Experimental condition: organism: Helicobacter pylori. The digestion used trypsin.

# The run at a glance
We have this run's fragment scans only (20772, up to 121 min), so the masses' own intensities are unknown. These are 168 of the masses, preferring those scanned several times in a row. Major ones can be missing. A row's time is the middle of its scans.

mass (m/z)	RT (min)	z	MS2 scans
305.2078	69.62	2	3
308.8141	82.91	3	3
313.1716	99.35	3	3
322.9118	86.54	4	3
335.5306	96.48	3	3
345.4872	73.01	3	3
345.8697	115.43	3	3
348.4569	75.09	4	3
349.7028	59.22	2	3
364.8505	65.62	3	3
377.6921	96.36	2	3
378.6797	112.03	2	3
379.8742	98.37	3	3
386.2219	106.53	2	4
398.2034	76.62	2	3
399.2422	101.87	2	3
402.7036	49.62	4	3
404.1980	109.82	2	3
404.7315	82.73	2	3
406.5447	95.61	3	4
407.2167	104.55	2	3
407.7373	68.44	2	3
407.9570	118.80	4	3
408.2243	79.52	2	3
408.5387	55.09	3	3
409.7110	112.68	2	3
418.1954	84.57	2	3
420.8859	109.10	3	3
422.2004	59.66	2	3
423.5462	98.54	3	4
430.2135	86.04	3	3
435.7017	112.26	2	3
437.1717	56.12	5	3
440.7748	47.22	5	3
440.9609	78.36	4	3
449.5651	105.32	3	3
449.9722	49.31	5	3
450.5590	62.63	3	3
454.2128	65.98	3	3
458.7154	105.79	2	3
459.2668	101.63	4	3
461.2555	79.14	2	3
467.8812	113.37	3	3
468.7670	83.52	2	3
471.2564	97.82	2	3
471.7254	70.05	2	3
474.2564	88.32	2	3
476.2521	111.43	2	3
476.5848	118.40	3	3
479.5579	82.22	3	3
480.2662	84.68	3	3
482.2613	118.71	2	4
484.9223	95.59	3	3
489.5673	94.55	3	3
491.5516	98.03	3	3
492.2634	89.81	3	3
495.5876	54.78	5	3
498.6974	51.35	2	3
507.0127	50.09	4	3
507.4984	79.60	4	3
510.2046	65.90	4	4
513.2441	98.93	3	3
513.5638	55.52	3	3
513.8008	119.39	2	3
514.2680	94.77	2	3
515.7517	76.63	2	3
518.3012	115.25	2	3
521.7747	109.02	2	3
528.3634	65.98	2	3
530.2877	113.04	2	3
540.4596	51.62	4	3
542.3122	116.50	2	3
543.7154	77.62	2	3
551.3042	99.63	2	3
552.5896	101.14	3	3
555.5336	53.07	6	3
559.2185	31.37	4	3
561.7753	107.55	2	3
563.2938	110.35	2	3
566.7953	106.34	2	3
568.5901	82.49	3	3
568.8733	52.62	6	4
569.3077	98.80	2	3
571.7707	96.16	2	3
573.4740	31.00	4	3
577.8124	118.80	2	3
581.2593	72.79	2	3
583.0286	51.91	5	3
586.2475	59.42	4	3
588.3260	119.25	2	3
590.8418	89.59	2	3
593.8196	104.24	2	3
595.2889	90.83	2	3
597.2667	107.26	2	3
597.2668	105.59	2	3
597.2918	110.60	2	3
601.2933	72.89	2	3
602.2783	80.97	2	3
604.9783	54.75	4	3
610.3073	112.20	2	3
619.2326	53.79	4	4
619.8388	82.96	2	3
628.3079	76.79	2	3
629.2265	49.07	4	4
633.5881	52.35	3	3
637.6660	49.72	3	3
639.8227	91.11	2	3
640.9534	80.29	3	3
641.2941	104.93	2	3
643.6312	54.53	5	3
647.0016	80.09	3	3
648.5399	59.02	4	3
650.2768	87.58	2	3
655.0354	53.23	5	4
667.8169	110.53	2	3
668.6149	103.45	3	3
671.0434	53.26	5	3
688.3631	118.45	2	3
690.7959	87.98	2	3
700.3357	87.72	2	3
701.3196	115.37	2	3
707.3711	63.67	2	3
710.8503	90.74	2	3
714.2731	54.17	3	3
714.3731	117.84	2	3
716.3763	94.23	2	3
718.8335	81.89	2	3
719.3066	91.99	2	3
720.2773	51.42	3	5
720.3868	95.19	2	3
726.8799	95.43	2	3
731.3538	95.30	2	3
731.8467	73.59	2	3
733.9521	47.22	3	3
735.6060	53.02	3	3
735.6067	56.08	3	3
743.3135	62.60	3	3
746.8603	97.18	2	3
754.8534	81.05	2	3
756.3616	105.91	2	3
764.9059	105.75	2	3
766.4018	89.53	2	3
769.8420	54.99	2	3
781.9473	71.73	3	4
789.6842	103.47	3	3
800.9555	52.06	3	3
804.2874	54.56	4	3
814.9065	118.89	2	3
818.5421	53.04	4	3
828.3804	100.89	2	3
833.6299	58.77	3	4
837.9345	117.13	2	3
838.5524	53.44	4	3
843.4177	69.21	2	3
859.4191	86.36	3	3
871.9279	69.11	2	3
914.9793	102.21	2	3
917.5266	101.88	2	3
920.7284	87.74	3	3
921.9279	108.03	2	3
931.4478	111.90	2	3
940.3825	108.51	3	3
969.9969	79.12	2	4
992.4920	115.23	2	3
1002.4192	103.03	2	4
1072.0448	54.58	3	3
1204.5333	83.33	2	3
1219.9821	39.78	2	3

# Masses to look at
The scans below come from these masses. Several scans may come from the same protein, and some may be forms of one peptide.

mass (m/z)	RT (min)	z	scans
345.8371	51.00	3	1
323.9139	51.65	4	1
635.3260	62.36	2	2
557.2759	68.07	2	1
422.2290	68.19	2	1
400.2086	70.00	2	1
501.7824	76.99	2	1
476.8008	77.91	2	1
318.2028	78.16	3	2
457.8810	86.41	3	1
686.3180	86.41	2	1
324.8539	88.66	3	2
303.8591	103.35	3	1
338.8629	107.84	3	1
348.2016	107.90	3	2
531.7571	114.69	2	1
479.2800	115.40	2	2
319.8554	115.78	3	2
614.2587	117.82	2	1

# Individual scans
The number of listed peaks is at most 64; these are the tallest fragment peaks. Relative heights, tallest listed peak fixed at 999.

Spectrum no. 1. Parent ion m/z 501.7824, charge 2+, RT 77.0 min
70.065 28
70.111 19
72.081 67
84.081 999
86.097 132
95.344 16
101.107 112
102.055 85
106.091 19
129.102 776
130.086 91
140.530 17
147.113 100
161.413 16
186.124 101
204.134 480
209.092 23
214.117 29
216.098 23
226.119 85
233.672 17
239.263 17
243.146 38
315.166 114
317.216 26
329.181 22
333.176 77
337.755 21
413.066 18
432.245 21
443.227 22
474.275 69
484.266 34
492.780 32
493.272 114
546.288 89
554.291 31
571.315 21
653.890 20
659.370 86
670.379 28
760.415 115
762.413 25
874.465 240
Peaks accounted for:
  147.113 y1 +K
  204.134 y2 +G
  333.176 y3 +E
  432.245 y4 +V
  546.288 y5 +N
  659.370 y6 +L
  760.415 y7 +T
  874.465 y8 +N
  243.146 b2 +KN
  571.315 b5 +TLN
  670.379 b6 +V
  129.102 y1-H2O
  130.086 y1-NH3
  186.124 y2-H2O
  315.166 y3-H2O
  226.119 b2-NH3
  554.291 b5-NH3
  101.107 a1
  492.780 prec-H2O^2
  493.272 prec-NH3^2
  214.117 int(NV)
  216.098 int(NT)
  329.181 int(NTL)
  443.227 int(NTLN)
  72.081 imm V
  84.081 imm K-NH3
  86.097 imm L/I
  102.055 imm E
Candidates, best first:
1. KNTLNVEGK | almost certain
From: Lipoprotein (F7218_01875, A0A7K1NZ10)

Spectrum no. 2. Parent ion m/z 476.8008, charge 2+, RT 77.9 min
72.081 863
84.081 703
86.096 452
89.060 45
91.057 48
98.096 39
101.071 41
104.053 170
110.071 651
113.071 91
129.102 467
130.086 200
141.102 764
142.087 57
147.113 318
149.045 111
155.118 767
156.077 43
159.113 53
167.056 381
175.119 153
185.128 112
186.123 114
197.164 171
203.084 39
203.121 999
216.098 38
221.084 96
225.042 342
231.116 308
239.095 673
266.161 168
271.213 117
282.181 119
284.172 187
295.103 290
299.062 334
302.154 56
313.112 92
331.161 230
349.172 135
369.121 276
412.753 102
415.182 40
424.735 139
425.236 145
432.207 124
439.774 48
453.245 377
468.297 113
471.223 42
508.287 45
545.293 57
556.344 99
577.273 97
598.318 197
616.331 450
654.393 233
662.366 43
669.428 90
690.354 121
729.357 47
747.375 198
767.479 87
Peaks accounted for:
  147.113 y1 +K
  284.172 y2 +H
  654.393 y6
  767.479 y7 +I
  556.344 b5
  669.428 b6 +L
  129.102 y1-H2O
  130.086 y1-NH3
  266.161 y2-H2O
  282.181 b2-NH3
  271.213 a2
  72.081 imm V
  84.081 imm K-NH3
  86.096 imm L/I
  110.071 imm H
Candidates, best first:
1. K[Carbamidomethyl]ITGVLHK | less likely
2. [Carbamidomethyl]-KITGVLHK | less likely
The doubt is over which residue is modified.
From: Protein RecA (recA, P42445), if the peptide is right

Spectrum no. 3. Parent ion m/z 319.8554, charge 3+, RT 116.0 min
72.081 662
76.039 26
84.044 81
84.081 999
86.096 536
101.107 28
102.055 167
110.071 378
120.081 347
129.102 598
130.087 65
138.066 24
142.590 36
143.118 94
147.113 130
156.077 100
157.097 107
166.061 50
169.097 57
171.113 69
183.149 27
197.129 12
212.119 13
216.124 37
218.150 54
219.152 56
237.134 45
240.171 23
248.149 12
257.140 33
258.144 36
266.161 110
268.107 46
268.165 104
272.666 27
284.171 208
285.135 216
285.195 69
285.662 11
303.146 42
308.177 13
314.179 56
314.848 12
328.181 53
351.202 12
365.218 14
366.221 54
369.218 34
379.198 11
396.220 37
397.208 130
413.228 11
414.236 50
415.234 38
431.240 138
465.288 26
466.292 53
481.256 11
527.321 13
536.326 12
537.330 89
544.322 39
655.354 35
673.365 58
Peaks accounted for:
  147.113 y1 +K
  284.171 y2 +H
  142.590 y2^2
  431.240 y3 +F
  216.124 y3^2
  544.322 y4 +L
  272.666 y4^2
  673.365 y5 +E
  415.234 y7^2 +GV
  285.195 b3 +KGV
  414.236 b4 +E
  527.321 b5 +L
  129.102 y1-H2O
  130.087 y1-NH3
  266.161 y2-H2O
  413.228 y3-H2O
  655.354 y5-H2O
  328.181 y5-H2O^2
  169.097 b2-NH3
  268.165 b3-NH3
  396.220 b4-H2O
  397.208 b4-NH3
  101.107 a1
  314.179 prec-NH3^3
  157.097 int(GV)
  257.140 int(FH-CO)
  285.135 int(FH)
  72.081 imm V
  84.044 imm E-H2O
  84.081 imm K-NH3
  86.096 imm L/I
  102.055 imm E
  110.071 imm H
  120.081 imm F
Candidates, best first:
1. KGVELFHK | almost certain
From: ABC transporter substrate-binding protein (HG562_07875, A0AAE7TS00)

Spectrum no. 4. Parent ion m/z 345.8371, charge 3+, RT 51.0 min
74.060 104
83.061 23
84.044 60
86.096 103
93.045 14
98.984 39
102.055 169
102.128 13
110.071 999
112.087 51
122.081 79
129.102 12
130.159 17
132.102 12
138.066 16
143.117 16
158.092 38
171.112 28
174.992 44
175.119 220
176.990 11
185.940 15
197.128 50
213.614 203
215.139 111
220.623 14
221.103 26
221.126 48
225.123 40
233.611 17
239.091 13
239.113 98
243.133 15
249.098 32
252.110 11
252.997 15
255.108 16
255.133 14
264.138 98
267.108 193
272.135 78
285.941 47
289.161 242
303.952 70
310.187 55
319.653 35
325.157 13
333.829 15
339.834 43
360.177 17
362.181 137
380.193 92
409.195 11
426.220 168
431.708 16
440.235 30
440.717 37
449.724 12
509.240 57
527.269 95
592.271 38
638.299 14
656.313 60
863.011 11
Peaks accounted for:
  175.119 y1 +R
  289.161 y2 +N
  426.220 y3 +H
  213.614 y3^2
  527.269 y4 +T
  264.138 y4^2
  656.313 y5 +E
  449.724 y7^2 +EL
  267.108 b2 +HE
  380.193 b3 +L
  509.240 b4 +E
  158.092 y1-NH3
  272.135 y2-NH3
  409.195 y3-NH3
  255.133 y4-H2O^2
  638.299 y5-H2O
  319.653 y5-H2O^2
  440.717 y7-H2O^2
  249.098 b2-H2O
  362.181 b3-H2O
  592.271 b5-H2O
  239.113 a2
  339.834 prec-H2O^3
  215.139 int(EL-CO)
  225.123 int(EL-H2O)
  243.133 int(EL)
  252.110 int(HN)
  74.060 imm T
  84.044 imm E-H2O
  86.096 imm L/I
  102.055 imm E
  110.071 imm H
  112.087 imm R-NH3
Candidates, best first:
1. HELETHNR | almost certain
From: Large ribosomal subunit protein uL6 (rplF, P56034)

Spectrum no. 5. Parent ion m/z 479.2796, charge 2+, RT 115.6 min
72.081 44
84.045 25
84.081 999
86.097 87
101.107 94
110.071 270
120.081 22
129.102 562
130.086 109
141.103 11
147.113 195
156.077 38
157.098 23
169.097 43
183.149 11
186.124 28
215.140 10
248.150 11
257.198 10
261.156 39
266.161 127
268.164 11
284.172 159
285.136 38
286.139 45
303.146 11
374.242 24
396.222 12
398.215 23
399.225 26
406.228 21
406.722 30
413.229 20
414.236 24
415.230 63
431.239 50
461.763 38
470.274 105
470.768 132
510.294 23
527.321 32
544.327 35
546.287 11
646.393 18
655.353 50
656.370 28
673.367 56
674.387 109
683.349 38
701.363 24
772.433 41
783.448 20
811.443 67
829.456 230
Same neutral mass as scan 3, in a different charge state and at about the same time. The peaks in common include scan 3's b4, b5, y1, y2, y3, y4, y5 and y7^2.
Peaks accounted for:
  147.113 y1 +K
  284.172 y2 +H
  431.239 y3 +F
  544.327 y4 +L
  673.367 y5 +E
  772.433 y6 +V
  829.456 y7 +G
  415.230 y7^2
  186.124 b2 +KG
  414.236 b4 +VE
  527.321 b5 +L
  674.387 b6 +F
  811.443 b7 +H
  406.228 b7^2
  129.102 y1-H2O
  130.086 y1-NH3
  266.161 y2-H2O
  413.229 y3-H2O
  655.353 y5-H2O
  406.722 y7-NH3^2
  169.097 b2-NH3
  268.164 b3-NH3
  396.222 b4-H2O
  510.294 b5-NH3
  656.370 b6-H2O
  101.107 a1
  257.198 a3
  646.393 a6
  783.448 a7
  470.274 prec-H2O^2
  470.768 prec-NH3^2
  157.098 int(GV)
  285.136 int(FH)
  286.139 int(GVE)
  398.215 int(LFH)
  399.225 int(GVEL)
  72.081 imm V
  84.045 imm E-H2O
  84.081 imm K-NH3
  86.097 imm L/I
  110.071 imm H
  120.081 imm F
Candidates, best first:
1. KGVELFHK | almost certain
From: ABC transporter substrate-binding protein (HG562_07875, A0AAE7TS00)

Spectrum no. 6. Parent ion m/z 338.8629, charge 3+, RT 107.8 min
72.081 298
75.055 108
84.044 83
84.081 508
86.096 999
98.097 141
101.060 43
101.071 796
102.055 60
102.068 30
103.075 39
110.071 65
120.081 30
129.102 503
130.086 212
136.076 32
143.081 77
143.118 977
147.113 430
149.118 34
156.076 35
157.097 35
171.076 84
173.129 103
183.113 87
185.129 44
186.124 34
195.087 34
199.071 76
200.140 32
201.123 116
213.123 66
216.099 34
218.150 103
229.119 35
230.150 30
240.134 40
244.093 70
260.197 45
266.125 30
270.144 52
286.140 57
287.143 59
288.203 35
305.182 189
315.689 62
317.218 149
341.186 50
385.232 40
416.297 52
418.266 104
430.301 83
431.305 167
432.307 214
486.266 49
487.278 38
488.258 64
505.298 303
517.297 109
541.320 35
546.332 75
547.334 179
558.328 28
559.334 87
Peaks accounted for: -
Candidates, best first: unknown

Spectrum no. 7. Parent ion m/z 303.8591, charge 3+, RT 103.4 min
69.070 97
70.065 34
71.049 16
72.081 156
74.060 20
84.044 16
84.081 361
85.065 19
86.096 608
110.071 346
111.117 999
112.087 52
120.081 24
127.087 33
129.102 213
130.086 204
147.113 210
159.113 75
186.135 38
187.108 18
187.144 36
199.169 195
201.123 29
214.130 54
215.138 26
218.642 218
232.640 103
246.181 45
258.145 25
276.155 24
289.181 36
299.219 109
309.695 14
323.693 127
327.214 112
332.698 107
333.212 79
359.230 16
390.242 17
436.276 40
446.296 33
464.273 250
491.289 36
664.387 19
Peaks accounted for:
  147.113 y1 +K
  74.060 y1^2
  246.181 y2 +V
  333.212 y3 +S
  446.296 y4 +L
  214.130 b1 +[Carbamidomethyl]-R
  327.214 b2 +L
  464.273 b3 +H
  232.640 b3^2
  289.181 b4^2 +L
  664.387 b5 +S
  332.698 b5^2
  129.102 y1-H2O
  130.086 y1-NH3
  215.138 y4-NH3^2
  323.693 b5-H2O^2
  186.135 a1
  299.219 a2
  436.276 a3
  159.113 int(SV-CO)
  187.108 int(SV)
  201.123 int(LS)
  72.081 imm V
  84.081 imm K-NH3
  86.096 imm L/I
  110.071 imm H
  112.087 imm R-NH3
Candidates, best first:
1. [Carbamidomethyl]-RLHLSVK | more likely than not
From: Nucleoside diphosphate kinase (ndk, A0A0L0Q2U9), if the peptide is right

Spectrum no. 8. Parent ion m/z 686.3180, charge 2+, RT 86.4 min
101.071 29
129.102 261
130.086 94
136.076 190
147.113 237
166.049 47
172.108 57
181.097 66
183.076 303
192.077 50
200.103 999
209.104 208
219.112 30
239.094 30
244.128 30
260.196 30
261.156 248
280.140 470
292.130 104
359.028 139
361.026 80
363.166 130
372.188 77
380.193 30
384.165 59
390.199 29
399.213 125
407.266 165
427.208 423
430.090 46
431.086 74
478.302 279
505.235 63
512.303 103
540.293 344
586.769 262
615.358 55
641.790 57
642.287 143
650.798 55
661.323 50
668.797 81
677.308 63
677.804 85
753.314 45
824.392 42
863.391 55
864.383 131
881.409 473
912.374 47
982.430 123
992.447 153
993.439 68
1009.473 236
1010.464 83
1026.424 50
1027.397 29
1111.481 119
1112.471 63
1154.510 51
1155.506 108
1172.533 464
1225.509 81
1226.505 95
Peaks accounted for:
  147.113 y1 +K
  261.156 y2 +N
  390.199 y3 +E
  661.323 y5 +RD
  824.392 y6 +Y
  881.409 y7 +G
  1009.473 y8 +Q
  505.235 y8^2
  1172.533 y9 +Y
  586.769 y9^2
  650.798 y10^2 +Q
  200.103 b2 +AQ
  363.166 b3 +Y
  982.430 b8
  1111.481 b9 +E
  1225.509 b10 +N
  129.102 y1-H2O
  130.086 y1-NH3
  244.128 y2-NH3
  372.188 y3-H2O
  863.391 y7-H2O
  864.383 y7-NH3
  992.447 y8-NH3
  1154.510 y9-H2O
  1155.506 y9-NH3
  641.790 y10-H2O^2
  642.287 y10-NH3^2
  183.076 b2-NH3
  172.108 a2
  677.308 prec-H2O^2
  677.804 prec-NH3^2
  292.130 int(QY)
  101.071 imm Q
  136.076 imm Y
  1226.505 b10+i
Candidates, best first:
1. AQYQGYRDENK | almost certain
From: Glucose-6-phosphate 1-dehydrogenase (zwf, Q9ZKB2)

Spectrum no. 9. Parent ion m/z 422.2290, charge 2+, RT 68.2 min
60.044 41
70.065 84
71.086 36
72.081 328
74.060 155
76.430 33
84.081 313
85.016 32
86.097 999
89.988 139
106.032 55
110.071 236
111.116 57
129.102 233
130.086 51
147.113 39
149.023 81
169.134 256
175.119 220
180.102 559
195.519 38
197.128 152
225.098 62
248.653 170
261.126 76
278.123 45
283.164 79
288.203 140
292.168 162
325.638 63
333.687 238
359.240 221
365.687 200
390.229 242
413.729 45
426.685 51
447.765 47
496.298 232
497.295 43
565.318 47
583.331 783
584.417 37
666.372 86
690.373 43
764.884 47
Peaks accounted for:
  175.119 y1 +R
  288.203 y2 +L
  359.240 y3 +A
  496.298 y4 +H
  248.653 y4^2
  583.331 y5 +S
  292.168 y5^2
  365.687 y6^2 +M[Oxidation]
  261.126 b2 +LM[Oxidation]
  565.318 y5-H2O
  283.164 y5-H2O^2
  666.372 y6-CH4SO
  333.687 y6-CH4SO^2
  197.128 b2-CH4SO
  390.229 prec-CH4SO^2
  225.098 int(SH)
  60.044 imm S
  86.097 imm L/I
  110.071 imm H
Candidates, best first:
1. LM[Oxidation]SHALR | almost certain
From: Protein RecA (recA, P42445)

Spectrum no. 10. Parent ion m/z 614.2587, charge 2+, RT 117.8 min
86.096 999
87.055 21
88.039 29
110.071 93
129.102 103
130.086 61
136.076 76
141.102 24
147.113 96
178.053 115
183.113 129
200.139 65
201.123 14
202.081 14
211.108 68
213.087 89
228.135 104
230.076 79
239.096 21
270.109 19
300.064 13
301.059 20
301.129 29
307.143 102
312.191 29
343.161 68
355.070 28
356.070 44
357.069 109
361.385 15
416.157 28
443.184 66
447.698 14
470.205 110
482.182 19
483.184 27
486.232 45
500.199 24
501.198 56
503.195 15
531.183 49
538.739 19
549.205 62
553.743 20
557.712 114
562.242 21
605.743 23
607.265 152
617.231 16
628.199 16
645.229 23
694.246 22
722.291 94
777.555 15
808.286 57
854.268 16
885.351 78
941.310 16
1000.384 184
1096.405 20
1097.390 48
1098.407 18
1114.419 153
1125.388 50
Peaks accounted for:
  147.113 y1 +K
  307.143 y2 +C[Carbamidomethyl]
  470.205 y3 +Y
  607.265 y4 +H
  722.291 y5 +D
  885.351 y6 +Y
  443.184 y6^2
  1000.384 y7 +D
  1114.419 y8 +N
  557.712 y8^2
  228.135 b2 +IN
  343.161 b3 +D
  129.102 y1-H2O
  130.086 y1-NH3
  1096.405 y8-H2O
  1097.390 y8-NH3
  549.205 y8-NH3^2
  211.108 b2-NH3
  200.139 a2
  605.743 prec-NH3^2
  202.081 int(ND-CO)
  230.076 int(ND)
  301.129 int(HY)
  416.157 int(YDH)
  531.183 int(DYDH)
  86.096 imm L/I
  87.055 imm N
  88.039 imm D
  110.071 imm H
  136.076 imm Y
Candidates, best first:
1. INDYDHYC[Carbamidomethyl]K | almost certain
From: D-2-hydroxyacid dehydrogenase (HK440_01410, A0AAE7DU11)

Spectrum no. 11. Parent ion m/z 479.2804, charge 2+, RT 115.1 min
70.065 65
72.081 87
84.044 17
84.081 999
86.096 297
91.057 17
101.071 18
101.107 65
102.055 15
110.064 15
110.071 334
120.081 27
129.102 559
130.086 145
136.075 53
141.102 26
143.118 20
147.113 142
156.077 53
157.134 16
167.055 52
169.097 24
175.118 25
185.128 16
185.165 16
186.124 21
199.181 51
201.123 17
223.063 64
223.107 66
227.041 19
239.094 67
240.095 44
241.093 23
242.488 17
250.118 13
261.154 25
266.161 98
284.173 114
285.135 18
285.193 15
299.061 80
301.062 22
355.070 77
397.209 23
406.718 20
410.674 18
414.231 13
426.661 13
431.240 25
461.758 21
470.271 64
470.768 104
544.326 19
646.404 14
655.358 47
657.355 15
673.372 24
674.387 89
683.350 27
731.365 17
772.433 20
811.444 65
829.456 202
The same precursor as scan 5. Recurring here: that scan's b7, y1, y2, y3, y4, y5, y6 and y7.
Peaks accounted for:
  147.113 y1 +K
  284.173 y2 +H
  431.240 y3 +F
  544.326 y4 +L
  673.372 y5 +E
  772.433 y6 +V
  829.456 y7 +G
  186.124 b2 +KG
  285.193 b3 +V
  414.231 b4 +E
  674.387 b6 +LF
  811.444 b7 +H
  129.102 y1-H2O
  130.086 y1-NH3
  266.161 y2-H2O
  655.358 y5-H2O
  406.718 y7-NH3^2
  169.097 b2-NH3
  397.209 b4-NH3
  657.355 b6-NH3
  101.107 a1
  470.271 prec-H2O^2
  470.768 prec-NH3^2
  285.135 int(FH)
  72.081 imm V
  84.044 imm E-H2O
  84.081 imm K-NH3
  86.096 imm L/I
  102.055 imm E
  110.071 imm H
  120.081 imm F
Candidates, best first:
1. KGVELFHK | almost certain
From: ABC transporter substrate-binding protein (HG562_07875, A0AAE7TS00)

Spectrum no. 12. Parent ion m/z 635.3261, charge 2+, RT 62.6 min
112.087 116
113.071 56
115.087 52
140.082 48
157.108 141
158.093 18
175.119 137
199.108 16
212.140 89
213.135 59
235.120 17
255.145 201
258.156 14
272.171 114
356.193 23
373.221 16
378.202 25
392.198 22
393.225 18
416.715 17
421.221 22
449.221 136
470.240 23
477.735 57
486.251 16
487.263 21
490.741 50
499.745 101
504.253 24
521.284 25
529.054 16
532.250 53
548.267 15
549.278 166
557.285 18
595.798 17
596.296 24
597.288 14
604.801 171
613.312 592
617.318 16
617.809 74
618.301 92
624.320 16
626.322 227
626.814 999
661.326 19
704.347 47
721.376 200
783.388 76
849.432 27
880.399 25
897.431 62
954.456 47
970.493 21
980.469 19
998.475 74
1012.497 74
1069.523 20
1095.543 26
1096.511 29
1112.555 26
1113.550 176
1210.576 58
Peaks accounted for:
  175.119 y1 +R
  272.171 y2 +P
  373.221 y3 +T
  487.263 y4 +N
  624.320 y5 +H
  721.376 y6 +P
  849.432 y7 +Q
  1012.497 y8 +Y
  1113.550 y9 +T
  557.285 y9^2
  258.156 b2 +RT
  421.221 b3 +Y
  549.278 b4 +Q
  783.388 b6 +PH
  392.198 b6^2
  897.431 b7 +N
  449.221 b7^2
  998.475 b8 +T
  499.745 b8^2
  1095.543 b9 +P
  548.267 b9^2
  157.108 y1-H2O
  158.093 y1-NH3
  255.145 y2-NH3
  356.193 y3-NH3
  470.240 y4-NH3
  704.347 y6-NH3
  1096.511 y9-NH3
  532.250 b4-NH3
  880.399 b7-NH3
  980.469 b8-H2O
  490.741 b8-H2O^2
  393.225 a3
  521.284 a4
  970.493 a8
  626.322 prec-H2O^2
  626.814 prec-NH3^2
  199.108 int(TP)
  235.120 int(PH)
  112.087 imm R-NH3
Candidates, best first:
1. RTYQPHNTPR | almost certain
From: Large ribosomal subunit protein bL34 (rpmH, P66246)

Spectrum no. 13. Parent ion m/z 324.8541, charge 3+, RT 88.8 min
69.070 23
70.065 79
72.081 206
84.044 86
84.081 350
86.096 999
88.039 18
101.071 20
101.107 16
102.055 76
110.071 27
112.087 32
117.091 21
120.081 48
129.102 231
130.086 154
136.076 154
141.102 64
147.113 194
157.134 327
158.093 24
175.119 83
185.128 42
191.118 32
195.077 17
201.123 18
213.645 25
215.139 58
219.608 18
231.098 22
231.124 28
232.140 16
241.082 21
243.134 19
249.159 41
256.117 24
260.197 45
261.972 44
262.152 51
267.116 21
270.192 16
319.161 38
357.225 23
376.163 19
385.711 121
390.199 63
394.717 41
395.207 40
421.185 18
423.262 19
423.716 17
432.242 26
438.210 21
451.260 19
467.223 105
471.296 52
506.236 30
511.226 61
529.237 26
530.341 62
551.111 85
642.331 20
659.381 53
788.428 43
Peaks accounted for:
  147.113 y1 +K
  260.197 y2 +L
  530.341 y4 +NR
  659.381 y5 +E
  788.428 y6 +E
  394.717 y6^2
  451.260 y7^2 +L
  185.128 b2 +AL
  129.102 y1-H2O
  130.086 y1-NH3
  385.711 y6-H2O^2
  157.134 a2
  215.139 int(LE-CO)
  243.134 int(LE)
  270.192 int(RL)
  529.237 int(EENR)
  84.044 imm E-H2O
  84.081 imm K-NH3
  86.096 imm L/I
  101.107 imm K
  102.055 imm E
  112.087 imm R-NH3
Candidates, best first:
1. ALEENRLK | almost certain
From: 2,3,4,5-tetrahydropyridine-2,6-carboxylate N-succinyltransferase (F7218_07465, A0A1Q2QF66)

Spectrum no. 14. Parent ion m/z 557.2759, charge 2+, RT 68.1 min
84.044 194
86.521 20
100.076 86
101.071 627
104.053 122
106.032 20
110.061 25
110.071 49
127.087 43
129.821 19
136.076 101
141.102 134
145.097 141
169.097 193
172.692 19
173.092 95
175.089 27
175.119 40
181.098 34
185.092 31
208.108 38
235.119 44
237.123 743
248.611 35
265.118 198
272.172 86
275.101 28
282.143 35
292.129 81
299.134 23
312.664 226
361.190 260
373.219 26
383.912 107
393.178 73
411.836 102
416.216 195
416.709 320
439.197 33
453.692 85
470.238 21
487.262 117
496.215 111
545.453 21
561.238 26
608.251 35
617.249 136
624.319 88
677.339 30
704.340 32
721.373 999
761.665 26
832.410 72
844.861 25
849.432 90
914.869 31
Against scan 12, the neutral mass is about 156.10 Da lighter. Recurring here: that scan's y1, y2, y3, y4, y5, y6 and y7. Shifted by that mass: that scan's b3 to 265.118 (b2 here), b4 to 393.178 (b3 here).
Peaks accounted for:
  175.119 y1 +R
  272.172 y2 +P
  373.219 y3 +T
  487.262 y4 +N
  624.319 y5 +H
  312.664 y5^2
  721.373 y6 +P
  361.190 y6^2
  849.432 y7 +Q
  265.118 b2 +TY
  393.178 b3 +Q
  470.238 y4-NH3
  704.340 y6-NH3
  832.410 y7-NH3
  416.216 y7-H2O^2
  416.709 y7-NH3^2
  237.123 a2
  235.119 int(PH)
  292.129 int(YQ)
  84.044 imm Q-NH3
  101.071 imm Q
  110.071 imm H
  136.076 imm Y
Candidates, best first:
1. TYQPHNTPR | almost certain
From: Large ribosomal subunit protein bL34 (rpmH, P66246)

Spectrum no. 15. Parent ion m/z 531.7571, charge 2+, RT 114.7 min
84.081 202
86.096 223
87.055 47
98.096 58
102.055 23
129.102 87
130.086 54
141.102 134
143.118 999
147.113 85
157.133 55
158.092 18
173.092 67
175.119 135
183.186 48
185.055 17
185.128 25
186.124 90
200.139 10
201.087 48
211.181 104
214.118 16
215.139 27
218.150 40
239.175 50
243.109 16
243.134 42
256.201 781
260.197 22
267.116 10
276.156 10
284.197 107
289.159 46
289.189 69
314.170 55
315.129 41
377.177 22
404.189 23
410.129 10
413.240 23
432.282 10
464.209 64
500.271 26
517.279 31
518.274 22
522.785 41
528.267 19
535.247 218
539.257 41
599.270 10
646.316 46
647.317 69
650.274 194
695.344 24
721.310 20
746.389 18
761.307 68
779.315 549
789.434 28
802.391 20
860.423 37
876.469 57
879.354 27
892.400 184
Peaks accounted for:
  175.119 y1 +R
  377.177 y3 +SD
  464.209 y4 +S
  535.247 y5 +A
  650.274 y6 +D
  779.315 y7 +E
  892.400 y8 +L
  284.197 b2 +[Carbamidomethyl]-LL
  413.240 b3 +E
  528.267 b4 +D
  158.092 y1-NH3
  761.307 y7-H2O
  143.118 a1
  256.201 a2
  500.271 a4
  215.139 int(LE-CO)
  243.134 int(LE)
  86.096 imm L/I
  102.055 imm E
Candidates, best first:
1. [Carbamidomethyl]-LLEDASSDR | highly likely
From: ATP synthase epsilon chain (atpC, P56084)

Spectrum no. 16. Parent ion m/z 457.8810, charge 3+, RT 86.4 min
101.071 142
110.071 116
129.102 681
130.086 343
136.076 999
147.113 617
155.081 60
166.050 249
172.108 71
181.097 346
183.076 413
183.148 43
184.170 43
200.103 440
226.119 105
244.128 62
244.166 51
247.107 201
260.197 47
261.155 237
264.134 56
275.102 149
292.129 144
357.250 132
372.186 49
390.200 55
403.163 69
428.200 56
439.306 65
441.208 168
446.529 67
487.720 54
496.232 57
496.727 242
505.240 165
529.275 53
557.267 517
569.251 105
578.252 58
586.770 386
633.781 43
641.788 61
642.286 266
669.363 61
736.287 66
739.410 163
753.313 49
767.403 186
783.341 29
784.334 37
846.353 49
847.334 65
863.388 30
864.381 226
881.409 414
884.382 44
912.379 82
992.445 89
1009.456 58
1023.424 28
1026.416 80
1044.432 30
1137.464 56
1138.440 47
Same neutral mass as scan 8, in a different charge state and at about the same time. Recurring here: that scan's b2, y1, y2, y3, y7, y8, y8^2 and y9^2.
Peaks accounted for:
  147.113 y1 +K
  261.155 y2 +N
  390.200 y3 +E
  881.409 y7
  441.208 y7^2
  1009.456 y8 +Q
  505.240 y8^2
  586.770 y9^2 +Y
  200.103 b2 +AQ
  129.102 y1-H2O
  130.086 y1-NH3
  244.128 y2-NH3
  372.186 y3-H2O
  863.388 y7-H2O
  864.381 y7-NH3
  992.445 y8-NH3
  496.232 y8-H2O^2
  496.727 y8-NH3^2
  578.252 y9-NH3^2
  641.788 y10-H2O^2
  642.286 y10-NH3^2
  183.076 b2-NH3
  172.108 a2
  264.134 int(QY-CO)
  292.129 int(QY)
  101.071 imm Q
  136.076 imm Y
Candidates, best first:
1. AQYQGYRDENK | almost certain
From: Glucose-6-phosphate 1-dehydrogenase (zwf, Q9ZKB2)

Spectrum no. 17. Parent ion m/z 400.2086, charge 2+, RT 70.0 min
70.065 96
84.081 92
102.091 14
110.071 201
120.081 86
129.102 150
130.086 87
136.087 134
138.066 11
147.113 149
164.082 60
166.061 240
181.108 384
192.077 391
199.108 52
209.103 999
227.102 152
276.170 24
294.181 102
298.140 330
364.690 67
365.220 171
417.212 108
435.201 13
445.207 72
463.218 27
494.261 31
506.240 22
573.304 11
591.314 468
Peaks accounted for:
  147.113 y1 +K
  294.181 y2 +F
  365.220 y3 +A
  494.261 y4 +E
  591.314 y5 +P
  364.690 y6^2 +H
  209.103 b2 +AH
  435.201 b4 +PE
  506.240 b5 +A
  129.102 y1-H2O
  130.086 y1-NH3
  276.170 y2-H2O
  573.304 y5-H2O
  181.108 a2
  199.108 int(PE-CO)
  227.102 int(PE)
  298.140 int(PEA)
  445.207 int(PEAF)
  70.065 imm P
  84.081 imm K-NH3
  110.071 imm H
  120.081 imm F
Candidates, best first:
1. AHPEAFK | almost certain
From: ABC transporter substrate-binding protein (HG562_07875, A0AAE7TS00)

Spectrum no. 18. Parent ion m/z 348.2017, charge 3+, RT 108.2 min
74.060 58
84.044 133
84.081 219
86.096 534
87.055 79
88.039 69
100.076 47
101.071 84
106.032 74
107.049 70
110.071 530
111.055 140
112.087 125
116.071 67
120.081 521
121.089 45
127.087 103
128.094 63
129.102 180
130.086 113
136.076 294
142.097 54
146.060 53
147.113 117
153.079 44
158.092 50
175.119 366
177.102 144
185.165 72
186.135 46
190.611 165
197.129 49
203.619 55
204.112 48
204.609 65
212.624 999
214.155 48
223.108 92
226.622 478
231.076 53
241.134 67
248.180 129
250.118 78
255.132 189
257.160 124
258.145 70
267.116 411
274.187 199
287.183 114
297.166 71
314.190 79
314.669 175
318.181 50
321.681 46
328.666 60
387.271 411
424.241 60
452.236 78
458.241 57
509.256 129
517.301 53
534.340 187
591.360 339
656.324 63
Peaks accounted for:
  175.119 y1 +R
  274.187 y2 +V
  387.271 y3 +L
  534.340 y4 +F
  591.360 y5 +G
  452.236 b3 +RTH[Carbamidomethyl]
  226.622 b3^2
  509.256 b4 +G
  255.132 b4^2
  656.324 b5 +F
  328.666 b5^2
  158.092 y1-NH3
  257.160 y2-NH3
  424.241 a3
  318.181 int(GFL)
  74.060 imm T
  86.096 imm L/I
  110.071 imm H
  112.087 imm R-NH3
  120.081 imm F
Candidates, best first:
1. RTH[Carbamidomethyl]GFLVR | about even
2. [Carbamidomethyl]-RTHGFLVR | less likely
The doubt is over which residue is modified.
From: Large ribosomal subunit protein bL34 (rpmH, P66246), if the peptide is right

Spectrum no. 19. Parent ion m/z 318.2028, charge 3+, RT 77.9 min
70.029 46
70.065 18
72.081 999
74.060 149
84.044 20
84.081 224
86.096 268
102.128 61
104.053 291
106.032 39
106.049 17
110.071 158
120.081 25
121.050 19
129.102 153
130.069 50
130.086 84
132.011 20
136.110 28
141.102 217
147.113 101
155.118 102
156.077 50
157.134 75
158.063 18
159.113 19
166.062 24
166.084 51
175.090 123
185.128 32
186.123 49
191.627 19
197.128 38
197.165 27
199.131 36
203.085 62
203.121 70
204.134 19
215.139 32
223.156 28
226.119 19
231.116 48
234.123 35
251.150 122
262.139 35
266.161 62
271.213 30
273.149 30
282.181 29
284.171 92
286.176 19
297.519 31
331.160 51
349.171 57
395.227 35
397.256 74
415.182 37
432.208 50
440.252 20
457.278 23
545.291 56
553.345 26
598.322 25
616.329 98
Peaks accounted for:
  147.113 y1 +K
  74.060 y1^2
  284.171 y2 +H
  397.256 y3 +L
  199.131 y3^2
  553.345 y5 +GV
  186.123 b1 +[Carbamidomethyl]-K
  457.278 b4 +ITG
  129.102 y1-H2O
  130.086 y1-NH3
  266.161 y2-H2O
  282.181 b2-NH3
  141.102 b2-H2O^2
  191.627 b3-H2O^2
  440.252 b4-NH3
  271.213 a2
  197.128 int(IT-H2O)
  215.139 int(IT)
  223.156 int(LH-CO)
  251.150 int(LH)
  72.081 imm V
  84.081 imm K-NH3
  86.096 imm L/I
  110.071 imm H
Candidates, best first:
1. [Carbamidomethyl]-KITGVLHK | more likely than not
2. K[Carbamidomethyl]ITGVLHK | less likely
The doubt is over which residue is modified.
From: Protein RecA (recA, P42445)

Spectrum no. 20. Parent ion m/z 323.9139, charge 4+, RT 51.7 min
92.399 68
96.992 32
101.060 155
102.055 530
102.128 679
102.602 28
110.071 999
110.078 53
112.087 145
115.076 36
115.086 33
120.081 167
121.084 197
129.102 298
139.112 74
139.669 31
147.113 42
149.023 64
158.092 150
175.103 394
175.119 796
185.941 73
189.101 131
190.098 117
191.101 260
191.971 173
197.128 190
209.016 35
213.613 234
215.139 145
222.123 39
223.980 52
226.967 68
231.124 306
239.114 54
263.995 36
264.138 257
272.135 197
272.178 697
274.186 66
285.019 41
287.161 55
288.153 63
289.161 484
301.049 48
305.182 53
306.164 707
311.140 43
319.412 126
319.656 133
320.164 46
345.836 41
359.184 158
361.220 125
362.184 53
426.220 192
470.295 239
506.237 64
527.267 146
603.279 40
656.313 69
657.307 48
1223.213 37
Against scan 4, the neutral mass is about 257.14 Da heavier. The peaks in common include scan 4's y1, y2, y3, y3^2, y4, y4^2 and y5.
Peaks accounted for:
  175.119 y1 +R
  289.161 y2 +N
  426.220 y3 +H
  213.613 y3^2
  527.267 y4 +T
  264.138 y4^2
  656.313 y5 +E
  345.836 y8^3 +HEL
  158.092 y1-NH3
  272.135 y2-NH3
  189.101 b3-H2O^2
  506.237 b4-H2O
  102.055 a1
  319.412 prec-H2O^4
  319.656 prec-NH3^4
  239.114 int(TH)
  110.071 imm H
  112.087 imm R-NH3
Candidates, best first:
1. EKHELETHNR | almost certain
From: Large ribosomal subunit protein uL6 (rplF, P56034)

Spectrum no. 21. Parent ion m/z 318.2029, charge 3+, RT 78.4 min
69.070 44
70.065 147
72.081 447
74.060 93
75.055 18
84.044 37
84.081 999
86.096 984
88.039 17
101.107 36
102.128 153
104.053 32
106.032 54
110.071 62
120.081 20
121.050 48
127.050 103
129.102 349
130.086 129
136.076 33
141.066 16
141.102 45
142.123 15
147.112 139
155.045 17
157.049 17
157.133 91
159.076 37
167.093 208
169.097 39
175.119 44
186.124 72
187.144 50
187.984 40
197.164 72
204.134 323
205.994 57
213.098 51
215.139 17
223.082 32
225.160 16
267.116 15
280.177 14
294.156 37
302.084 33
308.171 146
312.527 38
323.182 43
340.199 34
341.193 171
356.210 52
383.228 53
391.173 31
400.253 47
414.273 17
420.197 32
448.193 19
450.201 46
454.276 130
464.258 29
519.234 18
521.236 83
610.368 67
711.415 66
Peaks accounted for:
  147.112 y1 +K
  74.060 y1^2
  341.193 y2 +H[Carbamidomethyl]
  454.276 y3 +L
  610.368 y5 +GV
  711.415 y6 +T
  356.210 y6^2
  400.253 b4
  129.102 y1-H2O
  130.086 y1-NH3
  323.182 y2-H2O
  225.160 b2-NH3
  383.228 b4-NH3
  101.107 a1
  312.527 prec-NH3^3
  464.258 int(GVLH[Carbamidomethyl])
  72.081 imm V
  84.081 imm K-NH3
  86.096 imm L/I
  110.071 imm H
Candidates, best first:
1. KITGVLH[Carbamidomethyl]K | highly likely
From: Protein RecA (recA, P42445)

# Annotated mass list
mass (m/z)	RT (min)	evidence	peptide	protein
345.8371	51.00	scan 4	HELETHNR	rplF
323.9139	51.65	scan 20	EKHELETHNR	rplF
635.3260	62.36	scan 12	RTYQPHNTPR	rpmH
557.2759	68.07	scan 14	TYQPHNTPR	rpmH
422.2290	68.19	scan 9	LM[Oxidation]SHALR	recA
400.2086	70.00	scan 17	AHPEAFK	ABC transporter substrate-binding protein (A0AAE7TS00)
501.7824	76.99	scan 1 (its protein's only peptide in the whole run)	KNTLNVEGK	Lipoprotein (A0A7K1NZ10) (rests on one peptide)
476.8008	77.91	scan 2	K[Carbamidomethyl]ITGVLHK (only a guess)	recA, if the peptide is right
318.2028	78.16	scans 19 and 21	KITGVLH[Carbamidomethyl]K	recA
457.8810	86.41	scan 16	AQYQGYRDENK	zwf
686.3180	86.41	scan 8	AQYQGYRDENK	zwf
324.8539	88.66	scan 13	ALEENRLK	2,3,4,5-tetrahydropyridine-2,6-carboxylate N-succinyltransferase (A0A1Q2QF66)
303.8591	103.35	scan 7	[Carbamidomethyl]-RLHLSVK (uncertain)	ndk, if the peptide is right
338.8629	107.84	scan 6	not assigned	-
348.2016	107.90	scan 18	RTH[Carbamidomethyl]GFLVR (only a guess)	rpmH, if the peptide is right
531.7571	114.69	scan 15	[Carbamidomethyl]-LLEDASSDR	atpC
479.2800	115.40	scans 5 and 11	KGVELFHK	ABC transporter substrate-binding protein (A0AAE7TS00)
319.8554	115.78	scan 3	KGVELFHK	ABC transporter substrate-binding protein (A0AAE7TS00)
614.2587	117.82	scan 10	INDYDHYC[Carbamidomethyl]K	D-2-hydroxyacid dehydrogenase (A0AAE7DU11)

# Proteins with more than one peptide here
- Scans 3, 5, 11 and 17: 2 peptides of ABC transporter substrate-binding protein (HG562_07875, A0AAE7TS00). These scans cover residues 189-196 and 298-304 of its 333 residues.
- Scans 4 and 20: 2 peptides of Large ribosomal subunit protein uL6 (rplF, P56034). These scans cover residues 31-40 of its 178 residues.
- Scans 9, 19 and 21: 2 peptides of Protein RecA (recA, P42445). These scans cover residues 171-185 of its 347 residues. Scan 2 may belong here too.
- Scans 12 and 14: 2 peptides of Large ribosomal subunit protein bL34 (rpmH, P66246). These scans cover residues 3-12 of its 44 residues. Scan 18 may belong here too.